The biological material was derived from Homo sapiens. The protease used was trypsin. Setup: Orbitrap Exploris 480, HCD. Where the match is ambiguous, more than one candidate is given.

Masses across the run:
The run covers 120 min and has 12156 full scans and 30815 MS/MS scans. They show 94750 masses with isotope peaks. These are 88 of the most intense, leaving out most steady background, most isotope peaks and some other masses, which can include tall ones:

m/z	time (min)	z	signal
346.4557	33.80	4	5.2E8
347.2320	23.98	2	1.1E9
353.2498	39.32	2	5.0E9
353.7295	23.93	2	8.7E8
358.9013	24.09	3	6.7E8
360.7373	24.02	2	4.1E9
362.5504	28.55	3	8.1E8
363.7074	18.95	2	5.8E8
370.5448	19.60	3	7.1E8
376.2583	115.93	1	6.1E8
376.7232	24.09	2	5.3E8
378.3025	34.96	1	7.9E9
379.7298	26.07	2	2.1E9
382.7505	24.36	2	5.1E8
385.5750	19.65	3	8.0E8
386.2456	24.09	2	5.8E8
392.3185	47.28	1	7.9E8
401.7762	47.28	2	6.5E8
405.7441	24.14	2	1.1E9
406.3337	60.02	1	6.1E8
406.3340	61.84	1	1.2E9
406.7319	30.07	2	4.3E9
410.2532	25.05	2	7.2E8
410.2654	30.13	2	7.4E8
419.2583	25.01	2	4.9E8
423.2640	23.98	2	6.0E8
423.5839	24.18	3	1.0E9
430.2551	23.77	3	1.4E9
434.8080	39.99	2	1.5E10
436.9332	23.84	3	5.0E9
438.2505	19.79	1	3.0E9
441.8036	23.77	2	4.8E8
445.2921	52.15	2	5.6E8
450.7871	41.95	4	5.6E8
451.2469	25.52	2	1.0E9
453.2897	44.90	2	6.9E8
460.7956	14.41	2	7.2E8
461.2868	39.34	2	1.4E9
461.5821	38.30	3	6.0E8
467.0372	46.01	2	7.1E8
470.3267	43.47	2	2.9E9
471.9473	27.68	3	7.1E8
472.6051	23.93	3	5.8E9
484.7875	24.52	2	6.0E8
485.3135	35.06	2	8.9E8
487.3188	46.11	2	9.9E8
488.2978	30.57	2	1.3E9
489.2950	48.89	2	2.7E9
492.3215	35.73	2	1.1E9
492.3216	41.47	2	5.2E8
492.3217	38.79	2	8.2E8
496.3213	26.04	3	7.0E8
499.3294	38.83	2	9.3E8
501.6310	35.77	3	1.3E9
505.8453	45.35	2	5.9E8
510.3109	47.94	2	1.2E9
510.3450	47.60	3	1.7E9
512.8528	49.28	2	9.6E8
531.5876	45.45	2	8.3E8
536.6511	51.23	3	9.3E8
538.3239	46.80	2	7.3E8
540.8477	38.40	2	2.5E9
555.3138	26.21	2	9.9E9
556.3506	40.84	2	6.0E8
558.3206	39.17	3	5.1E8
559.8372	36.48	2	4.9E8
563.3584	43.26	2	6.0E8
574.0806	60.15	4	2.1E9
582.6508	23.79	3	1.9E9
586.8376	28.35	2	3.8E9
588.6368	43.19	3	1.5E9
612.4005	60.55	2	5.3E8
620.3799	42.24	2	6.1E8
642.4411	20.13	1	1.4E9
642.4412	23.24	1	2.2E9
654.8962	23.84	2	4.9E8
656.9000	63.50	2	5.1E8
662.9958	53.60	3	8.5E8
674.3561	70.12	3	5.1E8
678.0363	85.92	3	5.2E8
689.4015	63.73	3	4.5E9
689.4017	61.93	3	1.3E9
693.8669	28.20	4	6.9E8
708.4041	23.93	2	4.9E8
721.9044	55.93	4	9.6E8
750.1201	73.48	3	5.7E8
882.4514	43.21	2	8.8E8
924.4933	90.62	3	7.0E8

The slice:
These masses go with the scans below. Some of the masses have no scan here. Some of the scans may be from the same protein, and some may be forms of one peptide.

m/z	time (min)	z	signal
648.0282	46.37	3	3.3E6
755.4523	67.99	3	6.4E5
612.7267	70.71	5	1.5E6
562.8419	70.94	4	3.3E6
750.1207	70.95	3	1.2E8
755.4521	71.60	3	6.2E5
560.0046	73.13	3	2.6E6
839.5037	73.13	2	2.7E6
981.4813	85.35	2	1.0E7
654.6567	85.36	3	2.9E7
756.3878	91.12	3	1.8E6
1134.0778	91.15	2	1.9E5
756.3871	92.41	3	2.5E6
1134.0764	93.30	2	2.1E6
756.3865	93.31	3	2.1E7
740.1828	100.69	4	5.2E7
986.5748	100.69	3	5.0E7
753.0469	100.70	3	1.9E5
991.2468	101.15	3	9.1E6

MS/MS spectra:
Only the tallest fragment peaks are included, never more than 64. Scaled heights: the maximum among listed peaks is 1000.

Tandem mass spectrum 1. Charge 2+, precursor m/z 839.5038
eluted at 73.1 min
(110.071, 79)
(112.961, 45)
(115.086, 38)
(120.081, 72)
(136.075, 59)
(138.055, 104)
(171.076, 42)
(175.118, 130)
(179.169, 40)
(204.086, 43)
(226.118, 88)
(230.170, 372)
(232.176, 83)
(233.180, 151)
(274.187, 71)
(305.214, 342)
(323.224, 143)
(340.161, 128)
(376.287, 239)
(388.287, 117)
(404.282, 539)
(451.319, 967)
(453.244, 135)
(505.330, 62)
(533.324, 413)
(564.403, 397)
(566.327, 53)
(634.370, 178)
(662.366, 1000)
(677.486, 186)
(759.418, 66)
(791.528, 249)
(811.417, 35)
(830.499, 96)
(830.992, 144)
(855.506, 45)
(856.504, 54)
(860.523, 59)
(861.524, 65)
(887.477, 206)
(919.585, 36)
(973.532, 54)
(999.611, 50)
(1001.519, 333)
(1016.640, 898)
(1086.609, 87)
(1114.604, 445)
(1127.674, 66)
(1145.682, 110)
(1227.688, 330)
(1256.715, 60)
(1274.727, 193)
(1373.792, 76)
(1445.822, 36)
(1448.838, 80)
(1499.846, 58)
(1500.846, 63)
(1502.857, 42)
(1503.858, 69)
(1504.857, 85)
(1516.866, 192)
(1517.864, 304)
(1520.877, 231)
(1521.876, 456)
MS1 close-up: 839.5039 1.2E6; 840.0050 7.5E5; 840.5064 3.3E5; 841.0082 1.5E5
Annotated peaks: 451.319 -> y1 +K(+304.21); 564.403 -> y2 +I; 677.486 -> y3 +L; 791.528 -> y4 +N; 919.585 -> y5 +Q; 1016.640 -> y6 +P; 1145.682 -> y7 +E; 1274.727 -> y8 +E; 404.282 -> b1 +(+304.21)-V; 533.324 -> b2 +E; 662.366 -> b3 +E; 759.418 -> b4 +P; 887.477 -> b5 +Q; 1001.519 -> b6 +N; 1114.604 -> b7 +L; 1227.688 -> b8 +I; 999.611 -> y6-NH3; 1127.674 -> y7-H2O; 1256.715 -> y8-H2O; 376.287 -> a1; 505.330 -> a2; 634.370 -> a3; 1086.609 -> a7; 830.499 -> parent-H2O++; 830.992 -> parent-NH3++; 226.118 -> int. PQ; 340.161 -> int. PQN; 453.244 -> int. PQNL; 566.327 -> int. PQNLI; 305.214 -> intact tag
Interpretation: (+304.21)-VEEPQNLIK(+304.21) (confidence 0.99)
From: Albumin (ALB, P02768)

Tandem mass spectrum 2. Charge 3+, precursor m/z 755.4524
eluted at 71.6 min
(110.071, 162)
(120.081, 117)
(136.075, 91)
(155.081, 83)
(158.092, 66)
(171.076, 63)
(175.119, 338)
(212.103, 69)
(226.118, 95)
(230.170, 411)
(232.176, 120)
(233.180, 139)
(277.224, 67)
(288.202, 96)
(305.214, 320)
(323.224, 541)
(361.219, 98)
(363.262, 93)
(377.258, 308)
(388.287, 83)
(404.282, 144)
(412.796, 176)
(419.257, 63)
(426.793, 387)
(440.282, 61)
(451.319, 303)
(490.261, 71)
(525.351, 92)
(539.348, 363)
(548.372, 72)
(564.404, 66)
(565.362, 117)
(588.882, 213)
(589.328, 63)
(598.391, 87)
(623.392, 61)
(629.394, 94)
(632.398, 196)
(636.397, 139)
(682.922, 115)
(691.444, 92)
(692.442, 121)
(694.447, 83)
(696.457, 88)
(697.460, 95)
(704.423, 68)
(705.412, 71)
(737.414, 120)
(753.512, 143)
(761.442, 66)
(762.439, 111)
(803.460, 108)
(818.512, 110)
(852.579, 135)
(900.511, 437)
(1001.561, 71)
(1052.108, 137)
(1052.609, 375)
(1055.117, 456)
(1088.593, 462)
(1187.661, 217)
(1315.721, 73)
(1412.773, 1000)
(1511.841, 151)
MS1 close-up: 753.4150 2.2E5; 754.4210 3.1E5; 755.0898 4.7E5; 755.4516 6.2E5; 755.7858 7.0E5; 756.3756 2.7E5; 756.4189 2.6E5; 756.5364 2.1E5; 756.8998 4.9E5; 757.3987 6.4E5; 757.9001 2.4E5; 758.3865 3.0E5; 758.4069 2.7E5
Annotated peaks: none
Interpretation: no reliable match

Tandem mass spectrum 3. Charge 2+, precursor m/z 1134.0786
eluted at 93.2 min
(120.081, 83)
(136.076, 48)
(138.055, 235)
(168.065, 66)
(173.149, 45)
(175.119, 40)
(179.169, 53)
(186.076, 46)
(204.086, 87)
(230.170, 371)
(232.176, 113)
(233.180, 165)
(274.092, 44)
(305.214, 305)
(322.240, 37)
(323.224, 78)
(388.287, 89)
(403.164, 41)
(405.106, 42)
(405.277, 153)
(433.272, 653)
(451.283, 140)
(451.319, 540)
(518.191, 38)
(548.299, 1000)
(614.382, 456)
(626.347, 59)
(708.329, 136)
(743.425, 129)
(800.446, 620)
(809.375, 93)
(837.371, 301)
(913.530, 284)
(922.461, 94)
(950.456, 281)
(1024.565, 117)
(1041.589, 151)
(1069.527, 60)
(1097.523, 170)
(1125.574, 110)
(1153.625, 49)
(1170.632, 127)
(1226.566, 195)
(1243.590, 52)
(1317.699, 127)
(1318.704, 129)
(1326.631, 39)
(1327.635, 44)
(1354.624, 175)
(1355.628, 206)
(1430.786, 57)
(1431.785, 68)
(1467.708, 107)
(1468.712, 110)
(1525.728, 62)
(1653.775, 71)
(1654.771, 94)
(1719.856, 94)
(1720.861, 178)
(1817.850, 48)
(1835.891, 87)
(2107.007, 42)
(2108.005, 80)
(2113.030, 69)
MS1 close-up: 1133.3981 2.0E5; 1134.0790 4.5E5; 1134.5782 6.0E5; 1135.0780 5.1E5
Annotated peaks: 451.319 -> y1 +K(+304.21); 614.382 -> y2 +Y; 743.425 -> y3 +E; 800.446 -> y4 +G; 913.530 -> y5 +L; 1041.589 -> y6 +Q; 1170.632 -> y7 +E; 1317.699 -> y8 +F; 1430.786 -> y9 +L; 1719.856 -> y11 +C(+57.02)E; 433.272 -> b1 +(+304.21)-Q; 548.299 -> b2 +N(+0.98); 708.329 -> b3 +C(+57.02); 837.371 -> b4 +E; 950.456 -> b5 +L; 1097.523 -> b6 +F; 1226.566 -> b7 +E; 1354.624 -> b8 +Q; 1467.708 -> b9 +L; 1653.775 -> b11 +GE; 1024.565 -> y6-NH3; 1817.850 -> y12-NH3; 405.277 -> a1; 809.375 -> a4; 922.461 -> a5; 1069.527 -> a6; 1326.631 -> a8; 1125.574 -> parent-NH3++; 403.164 -> int. C(+57.02)EL; 405.106 -> int. N(+0.98)C(+57.02)E; 518.191 -> int. N(+0.98)C(+57.02)EL; 120.081 -> imm. F; 136.076 -> imm. Y; 305.214 -> intact tag; 1318.704 -> y8 13C; 1327.635 -> a8 13C; 1355.628 -> b8 13C; 1431.785 -> y9 13C; 1468.712 -> b9 13C; 1654.771 -> b11 13C; 1720.861 -> y11 13C
Interpretation: (+304.21)-QN(+0.98)C(+57.02)ELFEQLGEYK(+304.21) (confidence 0.99)
From: Albumin (ALB, P02768)

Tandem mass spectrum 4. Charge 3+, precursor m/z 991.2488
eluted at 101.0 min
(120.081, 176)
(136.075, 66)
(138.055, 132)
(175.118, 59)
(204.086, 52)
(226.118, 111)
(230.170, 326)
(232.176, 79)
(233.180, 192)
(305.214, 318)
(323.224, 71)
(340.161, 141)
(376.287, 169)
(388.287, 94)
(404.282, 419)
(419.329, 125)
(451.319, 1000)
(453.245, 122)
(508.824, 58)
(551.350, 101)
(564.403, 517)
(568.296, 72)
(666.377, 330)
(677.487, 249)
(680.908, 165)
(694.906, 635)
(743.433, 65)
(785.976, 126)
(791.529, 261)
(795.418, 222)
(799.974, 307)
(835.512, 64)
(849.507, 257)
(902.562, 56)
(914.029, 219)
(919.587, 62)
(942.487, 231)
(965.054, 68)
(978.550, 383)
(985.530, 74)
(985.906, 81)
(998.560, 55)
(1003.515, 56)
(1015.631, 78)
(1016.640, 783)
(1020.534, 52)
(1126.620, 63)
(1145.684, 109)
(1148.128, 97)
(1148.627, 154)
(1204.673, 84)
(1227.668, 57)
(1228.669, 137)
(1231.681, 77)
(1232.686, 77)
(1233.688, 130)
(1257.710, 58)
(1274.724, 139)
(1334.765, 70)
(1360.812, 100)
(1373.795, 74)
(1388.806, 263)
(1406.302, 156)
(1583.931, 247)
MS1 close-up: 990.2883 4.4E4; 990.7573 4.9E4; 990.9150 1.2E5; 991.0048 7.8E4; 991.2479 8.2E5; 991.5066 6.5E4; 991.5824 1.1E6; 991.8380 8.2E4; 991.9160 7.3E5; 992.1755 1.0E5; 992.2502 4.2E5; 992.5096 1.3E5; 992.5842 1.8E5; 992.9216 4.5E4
Annotated peaks: 451.319 -> y1 +K(+304.21); 564.403 -> y2 +I; 677.487 -> y3 +L; 791.529 -> y4 +N; 919.587 -> y5 +Q; 1016.640 -> y6 +P; 508.824 -> y6++; 1145.684 -> y7 +E; 1274.724 -> y8 +E; 1373.795 -> y9 +V; 1583.931 -> y11 +PL; 404.282 -> b1 +(+304.21)-V; 551.350 -> b2 +F; 666.377 -> b3 +D; 1388.806 -> b6 +E(+14.02)FK(+304.21); 694.906 -> b6++; 743.433 -> b7++ +P; 799.974 -> b8++ +L; 849.507 -> b9++ +V; 914.029 -> b10++ +E; 978.550 -> b11++ +E; 1148.128 -> b14++ +PQN; 1204.673 -> b15++ +L; 902.562 -> y5-NH3; 1257.710 -> y8-NH3; 376.287 -> a1; 1360.812 -> a6; 226.118 -> int. PQ; 340.161 -> int. PQN; 453.245 -> int. PQNL; 568.296 -> int. PLVEE; 120.081 -> imm. F; 305.214 -> intact tag; 1148.627 -> b14++ 13C
Interpretation: (+304.21)-VFDE(+14.02)FK(+304.21)PLVEEPQNLIK(+304.21) (confidence 0.45); alternatively other (confidence 0.55)
From: Albumin (ALB, P02768), if the peptide is right

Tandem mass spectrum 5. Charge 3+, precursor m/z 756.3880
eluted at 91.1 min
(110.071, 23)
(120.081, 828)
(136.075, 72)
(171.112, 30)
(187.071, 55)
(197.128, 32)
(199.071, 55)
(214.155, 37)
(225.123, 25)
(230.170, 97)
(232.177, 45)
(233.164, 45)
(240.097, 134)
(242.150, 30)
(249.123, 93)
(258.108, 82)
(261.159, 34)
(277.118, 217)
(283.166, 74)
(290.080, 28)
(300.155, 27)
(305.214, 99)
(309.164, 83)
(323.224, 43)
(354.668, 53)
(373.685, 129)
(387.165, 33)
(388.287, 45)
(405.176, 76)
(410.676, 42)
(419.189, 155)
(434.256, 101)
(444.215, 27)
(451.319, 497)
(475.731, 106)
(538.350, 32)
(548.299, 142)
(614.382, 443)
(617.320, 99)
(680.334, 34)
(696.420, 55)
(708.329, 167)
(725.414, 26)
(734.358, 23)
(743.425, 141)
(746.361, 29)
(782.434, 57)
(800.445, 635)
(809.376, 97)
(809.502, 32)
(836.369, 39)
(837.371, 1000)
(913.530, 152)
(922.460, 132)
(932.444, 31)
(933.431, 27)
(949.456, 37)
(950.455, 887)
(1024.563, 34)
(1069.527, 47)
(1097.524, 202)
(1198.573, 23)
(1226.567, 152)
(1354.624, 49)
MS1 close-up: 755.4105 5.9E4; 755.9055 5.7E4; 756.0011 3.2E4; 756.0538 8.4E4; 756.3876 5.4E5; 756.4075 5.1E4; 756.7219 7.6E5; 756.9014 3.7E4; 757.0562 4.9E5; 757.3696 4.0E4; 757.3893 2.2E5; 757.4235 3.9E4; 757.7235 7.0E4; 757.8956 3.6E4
The same neutral mass as scan 3, in a different charge state, but 2 min earlier. A modification may sit on another residue here, which would move the fragments between the two sites. Recurring here: that scan's b6, b7, b8, y1, y2, y3, y4 and y5.
Annotated peaks: 451.319 -> y1 +K(+304.21); 614.382 -> y2 +Y; 743.425 -> y3 +E; 800.445 -> y4 +G; 913.530 -> y5 +L; 434.256 -> b1 +(+304.21)-Q(+0.98); 548.299 -> b2 +N; 708.329 -> b3 +C(+57.02); 837.371 -> b4 +E; 950.455 -> b5 +L; 1097.524 -> b6 +F; 1226.567 -> b7 +E; 1354.624 -> b8 +Q; 725.414 -> y3-H2O; 782.434 -> y4-H2O; 1024.563 -> y6-NH3; 932.444 -> b5-H2O; 933.431 -> b5-NH3; 680.334 -> a3; 809.376 -> a4; 922.460 -> a5; 1069.527 -> a6; 1198.573 -> a7; 171.112 -> int. LG; 187.071 -> int. GE; 214.155 -> int. QL-CO; 233.164 -> int. LF-CO; 240.097 -> int. EQ-H2O; 242.150 -> int. QL; 249.123 -> int. FE-CO; 258.108 -> int. EQ; 261.159 -> int. LF; 277.118 -> int. FE; 290.080 -> int. C(+57.02)E; 300.155 -> int. LGE; 387.165 -> int. FEQ-H2O; 405.176 -> int. FEQ; 120.081 -> imm. F; 136.075 -> imm. Y; 305.214 -> intact tag
Interpretation: (+304.21)-Q(+0.98)NC(+57.02)ELFEQLGEYK(+304.21) (confidence 0.90); alternatively (+304.21)-QN(+0.98)C(+57.02)ELFEQLGEYK(+304.21) (confidence 0.10)
From: Albumin (ALB, P02768)

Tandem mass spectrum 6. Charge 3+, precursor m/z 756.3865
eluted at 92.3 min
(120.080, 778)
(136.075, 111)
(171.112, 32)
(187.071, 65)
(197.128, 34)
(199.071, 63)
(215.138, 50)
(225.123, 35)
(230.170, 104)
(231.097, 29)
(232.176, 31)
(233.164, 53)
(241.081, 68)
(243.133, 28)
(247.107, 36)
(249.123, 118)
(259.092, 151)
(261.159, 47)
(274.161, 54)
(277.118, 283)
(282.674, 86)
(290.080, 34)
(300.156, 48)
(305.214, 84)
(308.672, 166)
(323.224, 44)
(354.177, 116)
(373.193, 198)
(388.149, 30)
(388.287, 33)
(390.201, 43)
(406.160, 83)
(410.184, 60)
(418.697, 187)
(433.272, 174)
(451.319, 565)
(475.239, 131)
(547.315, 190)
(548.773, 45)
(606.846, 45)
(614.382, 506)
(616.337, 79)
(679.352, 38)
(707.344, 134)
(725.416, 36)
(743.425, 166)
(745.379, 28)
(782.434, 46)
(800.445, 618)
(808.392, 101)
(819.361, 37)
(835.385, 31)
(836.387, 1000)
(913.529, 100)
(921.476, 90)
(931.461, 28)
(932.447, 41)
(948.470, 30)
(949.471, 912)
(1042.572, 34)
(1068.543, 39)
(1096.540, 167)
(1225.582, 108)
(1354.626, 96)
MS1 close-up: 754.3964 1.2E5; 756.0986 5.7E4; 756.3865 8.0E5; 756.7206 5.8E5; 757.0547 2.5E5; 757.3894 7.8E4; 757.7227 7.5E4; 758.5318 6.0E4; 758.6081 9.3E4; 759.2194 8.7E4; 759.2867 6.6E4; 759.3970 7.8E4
The same precursor as scan 5. A modification may sit on another residue here, which would move the fragments between the two sites. Shared peaks include scan 5's b8, y1, y2, y3, y4 and y5.
Annotated peaks: 451.319 -> y1 +K(+304.21); 614.382 -> y2 +Y; 743.425 -> y3 +E; 800.445 -> y4 +G; 913.529 -> y5 +L; 1042.572 -> y6 +Q(+0.98); 433.272 -> b1 +(+304.21)-Q; 547.315 -> b2 +N; 707.344 -> b3 +C(+57.02); 836.387 -> b4 +E; 949.471 -> b5 +L; 1096.540 -> b6 +F; 1225.582 -> b7 +E; 1354.626 -> b8 +Q(+0.98); 725.416 -> y3-H2O; 782.434 -> y4-H2O; 819.361 -> b4-NH3; 931.461 -> b5-H2O; 932.447 -> b5-NH3; 679.352 -> a3; 808.392 -> a4; 921.476 -> a5; 1068.543 -> a6; 171.112 -> int. LG; 187.071 -> int. GE; 215.138 -> int. EL-CO; 225.123 -> int. EL-H2O; 231.097 -> int. EQ(+0.98)-CO; 233.164 -> int. LF-CO; 241.081 -> int. EQ(+0.98)-H2O; 243.133 -> int. EL; 249.123 -> int. FE-CO; 259.092 -> int. EQ(+0.98); 261.159 -> int. LF; 277.118 -> int. FE; 290.080 -> int. C(+57.02)E; 300.156 -> int. Q(+0.98)LG; 388.149 -> int. FEQ(+0.98)-H2O; 390.201 -> int. ELF; 406.160 -> int. FEQ(+0.98); 120.080 -> imm. F; 136.075 -> imm. Y; 305.214 -> intact tag
Interpretation: (+304.21)-QNC(+57.02)ELFEQ(+0.98)LGEYK(+304.21) (confidence 0.99)
From: Albumin (ALB, P02768)

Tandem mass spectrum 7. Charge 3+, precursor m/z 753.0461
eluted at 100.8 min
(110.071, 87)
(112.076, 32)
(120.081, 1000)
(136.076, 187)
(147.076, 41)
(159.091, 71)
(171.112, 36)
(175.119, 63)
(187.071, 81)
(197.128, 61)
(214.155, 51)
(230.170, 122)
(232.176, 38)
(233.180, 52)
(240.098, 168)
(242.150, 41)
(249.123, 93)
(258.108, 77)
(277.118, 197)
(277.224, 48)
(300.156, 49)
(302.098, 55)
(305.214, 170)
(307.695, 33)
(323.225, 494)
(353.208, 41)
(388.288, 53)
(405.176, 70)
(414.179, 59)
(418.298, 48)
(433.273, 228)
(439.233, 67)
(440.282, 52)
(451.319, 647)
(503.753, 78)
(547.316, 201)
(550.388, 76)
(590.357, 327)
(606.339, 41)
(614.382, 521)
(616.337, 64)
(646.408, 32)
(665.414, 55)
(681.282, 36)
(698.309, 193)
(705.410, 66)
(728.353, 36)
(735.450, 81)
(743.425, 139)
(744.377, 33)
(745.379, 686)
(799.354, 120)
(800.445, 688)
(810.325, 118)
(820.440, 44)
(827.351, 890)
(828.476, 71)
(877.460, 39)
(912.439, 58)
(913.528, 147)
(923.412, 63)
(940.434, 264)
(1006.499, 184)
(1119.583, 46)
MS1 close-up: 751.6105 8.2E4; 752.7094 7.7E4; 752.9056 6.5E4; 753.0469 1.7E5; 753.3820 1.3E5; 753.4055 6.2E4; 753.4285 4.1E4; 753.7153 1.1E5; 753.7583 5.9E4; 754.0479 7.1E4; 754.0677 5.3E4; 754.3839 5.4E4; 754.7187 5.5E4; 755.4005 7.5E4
Relative to scan 6, the neutral mass is about 10.02 Da lighter. The peaks in common include scan 6's b1, b2, y1, y2, y3, y4 and y5.
Annotated peaks: 451.319 -> y1 +K(+304.21); 614.382 -> y2 +Y; 307.695 -> y2++; 743.425 -> y3 +E; 800.445 -> y4 +G; 913.528 -> y5 +L; 433.273 -> b1 +(+304.21)-Q; 547.316 -> b2 +N; 698.309 -> b3 +C(+47.98); 827.351 -> b4 +E; 940.434 -> b5 +L; 681.282 -> b3-NH3; 810.325 -> b4-NH3; 923.412 -> b5-NH3; 799.354 -> a4; 912.439 -> a5; 171.112 -> int. LG; 187.071 -> int. GE; 214.155 -> int. QL-CO; 240.098 -> int. EQ-H2O; 242.150 -> int. QL; 249.123 -> int. FE-CO; 258.108 -> int. EQ; 277.118 -> int. FE; 300.156 -> int. LGE; 405.176 -> int. FEQ; 120.081 -> imm. F; 136.076 -> imm. Y; 305.214 -> intact tag
Interpretation: (+304.21)-QNC(+47.98)ELFEQLGEYK(+304.21) (confidence 0.90)
From: Albumin (ALB, P02768)

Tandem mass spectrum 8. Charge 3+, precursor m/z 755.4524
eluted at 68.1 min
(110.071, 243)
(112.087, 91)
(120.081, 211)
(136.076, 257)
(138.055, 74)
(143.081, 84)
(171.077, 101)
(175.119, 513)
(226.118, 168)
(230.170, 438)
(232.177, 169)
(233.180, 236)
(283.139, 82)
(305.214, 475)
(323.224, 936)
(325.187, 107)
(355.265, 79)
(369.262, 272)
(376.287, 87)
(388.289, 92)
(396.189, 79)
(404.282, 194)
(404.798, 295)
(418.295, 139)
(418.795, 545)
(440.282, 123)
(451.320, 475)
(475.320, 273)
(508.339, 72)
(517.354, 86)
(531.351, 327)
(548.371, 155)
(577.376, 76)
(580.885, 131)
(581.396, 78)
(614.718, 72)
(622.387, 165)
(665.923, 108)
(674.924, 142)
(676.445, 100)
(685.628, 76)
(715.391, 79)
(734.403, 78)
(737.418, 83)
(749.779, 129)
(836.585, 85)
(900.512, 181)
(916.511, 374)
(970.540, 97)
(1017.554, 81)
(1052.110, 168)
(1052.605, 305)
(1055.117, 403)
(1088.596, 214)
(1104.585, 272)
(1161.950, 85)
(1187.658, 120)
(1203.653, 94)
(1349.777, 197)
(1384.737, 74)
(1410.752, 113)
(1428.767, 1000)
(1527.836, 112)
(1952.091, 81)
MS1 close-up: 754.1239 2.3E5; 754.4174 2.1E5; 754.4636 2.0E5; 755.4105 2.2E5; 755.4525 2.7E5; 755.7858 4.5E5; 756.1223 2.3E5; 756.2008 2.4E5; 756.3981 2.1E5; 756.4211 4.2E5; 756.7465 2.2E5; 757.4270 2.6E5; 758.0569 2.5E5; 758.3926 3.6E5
Annotated peaks: 175.119 -> y1 +R; 916.511 -> y8; 1017.554 -> y9 +T; 1104.585 -> y10 +S; 1203.653 -> y11 +V; 1428.767 -> y13 +PQ; 1527.836 -> y14 +V; 369.262 -> b1++ +(+304.21)-K(+304.21); 836.585 -> b2 +V; 418.795 -> b2++; 531.351 -> b4++ +PQ; 580.885 -> b5++ +V; 674.924 -> b7++ +ST; 1410.752 -> y13-H2O; 665.923 -> b7-H2O++; 749.779 -> parent-NH3+++; 325.187 -> int. VPQ; 112.087 -> imm. R-NH3; 305.214 -> intact tag
Interpretation: (+304.21)-K(+304.21)VPQVSTP(+15.99)TLVEVSR (confidence 0.65); alternatively other (confidence 0.35)
From: Albumin (ALB, P02768), if the peptide is right

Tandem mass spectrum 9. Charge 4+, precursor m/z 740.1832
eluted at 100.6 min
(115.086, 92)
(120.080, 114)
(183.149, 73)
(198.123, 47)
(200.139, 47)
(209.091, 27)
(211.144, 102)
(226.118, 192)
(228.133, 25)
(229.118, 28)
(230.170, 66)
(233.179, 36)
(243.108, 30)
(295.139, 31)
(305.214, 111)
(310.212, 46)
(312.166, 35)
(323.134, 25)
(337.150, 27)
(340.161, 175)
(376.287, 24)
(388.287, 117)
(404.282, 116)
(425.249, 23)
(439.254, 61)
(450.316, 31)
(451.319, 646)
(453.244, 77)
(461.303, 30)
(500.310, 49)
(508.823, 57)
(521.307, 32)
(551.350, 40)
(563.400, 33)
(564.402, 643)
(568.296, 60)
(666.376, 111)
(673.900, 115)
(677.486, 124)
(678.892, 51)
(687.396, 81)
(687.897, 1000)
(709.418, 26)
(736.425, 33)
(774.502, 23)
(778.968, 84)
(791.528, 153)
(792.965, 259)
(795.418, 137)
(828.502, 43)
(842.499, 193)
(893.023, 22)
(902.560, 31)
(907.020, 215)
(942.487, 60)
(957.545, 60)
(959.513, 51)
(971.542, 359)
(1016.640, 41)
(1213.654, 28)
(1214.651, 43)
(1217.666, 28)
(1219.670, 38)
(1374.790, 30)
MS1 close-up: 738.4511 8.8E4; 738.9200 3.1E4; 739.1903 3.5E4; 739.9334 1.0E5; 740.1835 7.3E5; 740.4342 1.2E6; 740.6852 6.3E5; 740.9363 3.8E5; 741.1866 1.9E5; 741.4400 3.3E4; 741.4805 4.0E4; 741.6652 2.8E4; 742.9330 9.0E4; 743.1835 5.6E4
Against scan 1, this peptide measures about 1279.71 Da heavier. Recurring here: scan 1's b1, y1, y2, y3, y4 and y6.
Annotated peaks: 451.319 -> y1 +K(+304.21); 564.402 -> y2 +I; 677.486 -> y3 +L; 791.528 -> y4 +N; 1016.640 -> y6 +PQ; 508.823 -> y6++; 687.396 -> y9++ +VEE; 404.282 -> b1 +(+304.21)-V; 551.350 -> b2 +F; 666.376 -> b3 +D; 795.418 -> b4 +E; 942.487 -> b5 +F; 1374.790 -> b6 +K(+304.21); 687.897 -> b6++; 736.425 -> b7++ +P; 792.965 -> b8++ +L; 842.499 -> b9++ +V; 907.020 -> b10++ +E; 971.542 -> b11++ +E; 774.502 -> y4-NH3; 902.560 -> y5-NH3; 500.310 -> y6-NH3++; 678.892 -> b6-H2O++; 376.287 -> a1; 183.149 -> int. PL-CO; 198.123 -> int. PQ-CO; 200.139 -> int. NL-CO; 211.144 -> int. PL; 226.118 -> int. PQ; 228.133 -> int. NL; 229.118 -> int. VE; 243.108 -> int. QN; 310.212 -> int. PLV; 340.161 -> int. PQN; 439.254 -> int. PLVE; 453.244 -> int. PQNL; 568.296 -> int. PLVEE; 709.418 -> int. EFK(+304.21); 120.080 -> imm. F; 305.214 -> intact tag
Interpretation: (+304.21)-VFDEFK(+304.21)PLVEEPQNLIK(+304.21) (confidence 0.99)
From: Albumin (ALB, P02768)

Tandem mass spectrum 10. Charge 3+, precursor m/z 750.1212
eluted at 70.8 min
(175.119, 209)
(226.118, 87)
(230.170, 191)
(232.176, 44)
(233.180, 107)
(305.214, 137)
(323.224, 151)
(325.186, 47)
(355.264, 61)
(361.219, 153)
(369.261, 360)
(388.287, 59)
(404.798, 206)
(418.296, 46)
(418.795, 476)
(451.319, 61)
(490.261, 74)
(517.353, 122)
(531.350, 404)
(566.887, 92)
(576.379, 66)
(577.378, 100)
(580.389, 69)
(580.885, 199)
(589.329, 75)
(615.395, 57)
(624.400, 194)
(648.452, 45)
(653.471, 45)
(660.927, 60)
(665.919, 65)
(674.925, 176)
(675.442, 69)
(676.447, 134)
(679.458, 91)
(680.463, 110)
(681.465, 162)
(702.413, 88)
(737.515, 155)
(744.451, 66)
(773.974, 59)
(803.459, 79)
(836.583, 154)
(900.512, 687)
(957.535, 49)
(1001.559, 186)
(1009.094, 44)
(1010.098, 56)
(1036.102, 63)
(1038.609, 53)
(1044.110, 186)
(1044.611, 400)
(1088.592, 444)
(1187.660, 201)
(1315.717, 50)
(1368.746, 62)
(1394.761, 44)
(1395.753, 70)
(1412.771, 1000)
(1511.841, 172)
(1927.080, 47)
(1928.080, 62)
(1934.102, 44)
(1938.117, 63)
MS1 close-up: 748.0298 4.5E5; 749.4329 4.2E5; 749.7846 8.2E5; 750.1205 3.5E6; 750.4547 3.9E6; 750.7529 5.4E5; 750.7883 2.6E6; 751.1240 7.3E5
Annotated peaks: 175.119 -> y1 +R; 361.219 -> y3 +VS; 490.261 -> y4 +E; 589.329 -> y5 +V; 702.413 -> y6 +L; 803.459 -> y7 +T; 900.512 -> y8 +P; 1001.559 -> y9 +T; 1088.592 -> y10 +S; 1187.660 -> y11 +V; 1315.717 -> y12 +Q; 1412.771 -> y13 +P; 1511.841 -> y14 +V; 737.515 -> b1 +(+304.21)-K(+304.21); 369.261 -> b1++; 836.583 -> b2 +V; 418.795 -> b2++; 531.350 -> b4++ +PQ; 580.885 -> b5++ +V; 624.400 -> b6++ +S; 674.925 -> b7++ +T; 773.974 -> b9++ +PT; 1394.761 -> y13-H2O; 1395.753 -> y13-NH3; 615.395 -> b6-H2O++; 665.919 -> b7-H2O++; 744.451 -> parent-NH3+++; 226.118 -> int. PQ; 325.186 -> int. VPQ; 305.214 -> intact tag
Interpretation: (+304.21)-K(+304.21)VPQVSTPTLVEVSR (confidence 0.99)
From: Albumin (ALB, P02768)

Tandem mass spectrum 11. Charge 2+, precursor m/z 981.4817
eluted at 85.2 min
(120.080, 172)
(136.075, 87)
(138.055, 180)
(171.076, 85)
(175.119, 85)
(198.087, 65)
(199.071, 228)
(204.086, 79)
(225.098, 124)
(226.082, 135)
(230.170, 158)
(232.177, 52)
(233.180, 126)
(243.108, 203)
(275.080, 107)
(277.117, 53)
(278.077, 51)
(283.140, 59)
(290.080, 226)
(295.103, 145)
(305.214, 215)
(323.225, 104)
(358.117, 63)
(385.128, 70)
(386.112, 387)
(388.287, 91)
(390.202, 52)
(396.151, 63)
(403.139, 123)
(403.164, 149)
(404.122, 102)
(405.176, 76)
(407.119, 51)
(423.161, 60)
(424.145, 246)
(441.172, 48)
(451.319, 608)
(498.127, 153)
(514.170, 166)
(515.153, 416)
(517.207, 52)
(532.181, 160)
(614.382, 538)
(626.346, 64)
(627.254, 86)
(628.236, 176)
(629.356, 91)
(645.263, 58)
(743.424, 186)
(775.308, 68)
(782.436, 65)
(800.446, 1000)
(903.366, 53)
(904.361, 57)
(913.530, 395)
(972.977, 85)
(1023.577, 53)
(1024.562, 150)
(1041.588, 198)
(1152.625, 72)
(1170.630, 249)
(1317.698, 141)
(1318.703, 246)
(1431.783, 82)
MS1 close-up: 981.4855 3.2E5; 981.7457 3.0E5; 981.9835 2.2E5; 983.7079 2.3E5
Relative to scan 7, this peptide measures about 295.17 Da lighter. Shared peaks include that scan's y1, y2, y3, y4 and y5. Shifted by that mass: scan 7's b3 to 403.139, b4 to 532.181, b5 to 645.263.
Annotated peaks: 451.319 -> y1 +K(+304.21); 614.382 -> y2 +Y; 743.424 -> y3 +E; 800.446 -> y4 +G; 913.530 -> y5 +L; 1041.588 -> y6 +Q; 1170.630 -> y7 +E; 1317.698 -> y8 +F; 243.108 -> b2 +QN; 403.139 -> b3 +C(+57.02); 532.181 -> b4 +E; 645.263 -> b5 +L; 782.436 -> y4-H2O; 1023.577 -> y6-H2O; 1024.562 -> y6-NH3; 1152.625 -> y7-H2O; 225.098 -> b2-H2O; 226.082 -> b2-NH3; 385.128 -> b3-H2O; 386.112 -> b3-NH3; 514.170 -> b4-H2O; 515.153 -> b4-NH3; 627.254 -> b5-H2O; 628.236 -> b5-NH3; 775.308 -> b6-NH3; 903.366 -> b7-H2O; 972.977 -> parent-NH3++; 275.080 -> int. NC(+57.02); 277.117 -> int. FE; 290.080 -> int. C(+57.02)E; 390.202 -> int. ELF; 403.164 -> int. C(+57.02)EL; 404.122 -> int. NC(+57.02)E; 405.176 -> int. FEQ; 517.207 -> int. NC(+57.02)EL; 120.080 -> imm. F; 136.075 -> imm. Y; 305.214 -> intact tag; 904.361 -> b7-H2O 13C
Interpretation: QNC(+57.02)ELFEQLGEYK(+304.21) (confidence 0.99)
From: Albumin (ALB, P02768)

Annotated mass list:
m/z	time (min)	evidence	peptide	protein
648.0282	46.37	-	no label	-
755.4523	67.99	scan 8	(+304.21)-K(+304.21)VPQVSTP(+15.99)TLVEVSR (uncertain)	ALB, if the peptide is right
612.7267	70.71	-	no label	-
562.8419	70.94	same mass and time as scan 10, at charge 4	(+304.21)-K(+304.21)VPQVSTPTLVEVSR	ALB
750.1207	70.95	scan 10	(+304.21)-K(+304.21)VPQVSTPTLVEVSR	ALB
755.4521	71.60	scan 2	no label	-
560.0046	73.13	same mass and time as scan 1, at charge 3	(+304.21)-VEEPQNLIK(+304.21)	ALB
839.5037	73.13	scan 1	(+304.21)-VEEPQNLIK(+304.21)	ALB
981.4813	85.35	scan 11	QNC(+57.02)ELFEQLGEYK(+304.21)	ALB
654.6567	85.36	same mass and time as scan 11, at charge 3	QNC(+57.02)ELFEQLGEYK(+304.21)	ALB
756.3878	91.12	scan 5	(+304.21)-Q(+0.98)NC(+57.02)ELFEQLGEYK(+304.21) (site uncertain)	ALB
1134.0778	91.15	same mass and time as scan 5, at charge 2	(+304.21)-Q(+0.98)NC(+57.02)ELFEQLGEYK(+304.21) (site uncertain)	ALB
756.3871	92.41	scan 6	(+304.21)-QNC(+57.02)ELFEQ(+0.98)LGEYK(+304.21)	ALB
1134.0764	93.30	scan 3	(+304.21)-QN(+0.98)C(+57.02)ELFEQLGEYK(+304.21)	ALB
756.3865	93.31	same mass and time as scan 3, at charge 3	(+304.21)-QN(+0.98)C(+57.02)ELFEQLGEYK(+304.21)	ALB
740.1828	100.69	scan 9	(+304.21)-VFDEFK(+304.21)PLVEEPQNLIK(+304.21)	ALB
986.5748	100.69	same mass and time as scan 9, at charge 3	(+304.21)-VFDEFK(+304.21)PLVEEPQNLIK(+304.21)	ALB
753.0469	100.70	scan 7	(+304.21)-QNC(+47.98)ELFEQLGEYK(+304.21)	ALB
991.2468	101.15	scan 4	(+304.21)-VFDE(+14.02)FK(+304.21)PLVEEPQNLIK(+304.21) (only a guess)	ALB, if the peptide is right

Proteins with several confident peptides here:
- Scans 1, 3, 5, 6, 7, 9, 10 and 11: 4 peptides of Albumin (ALB, P02768). These scans cover residues 397-426 and 438-452 of its 609 residues. Scans 4 and 8 may belong here too.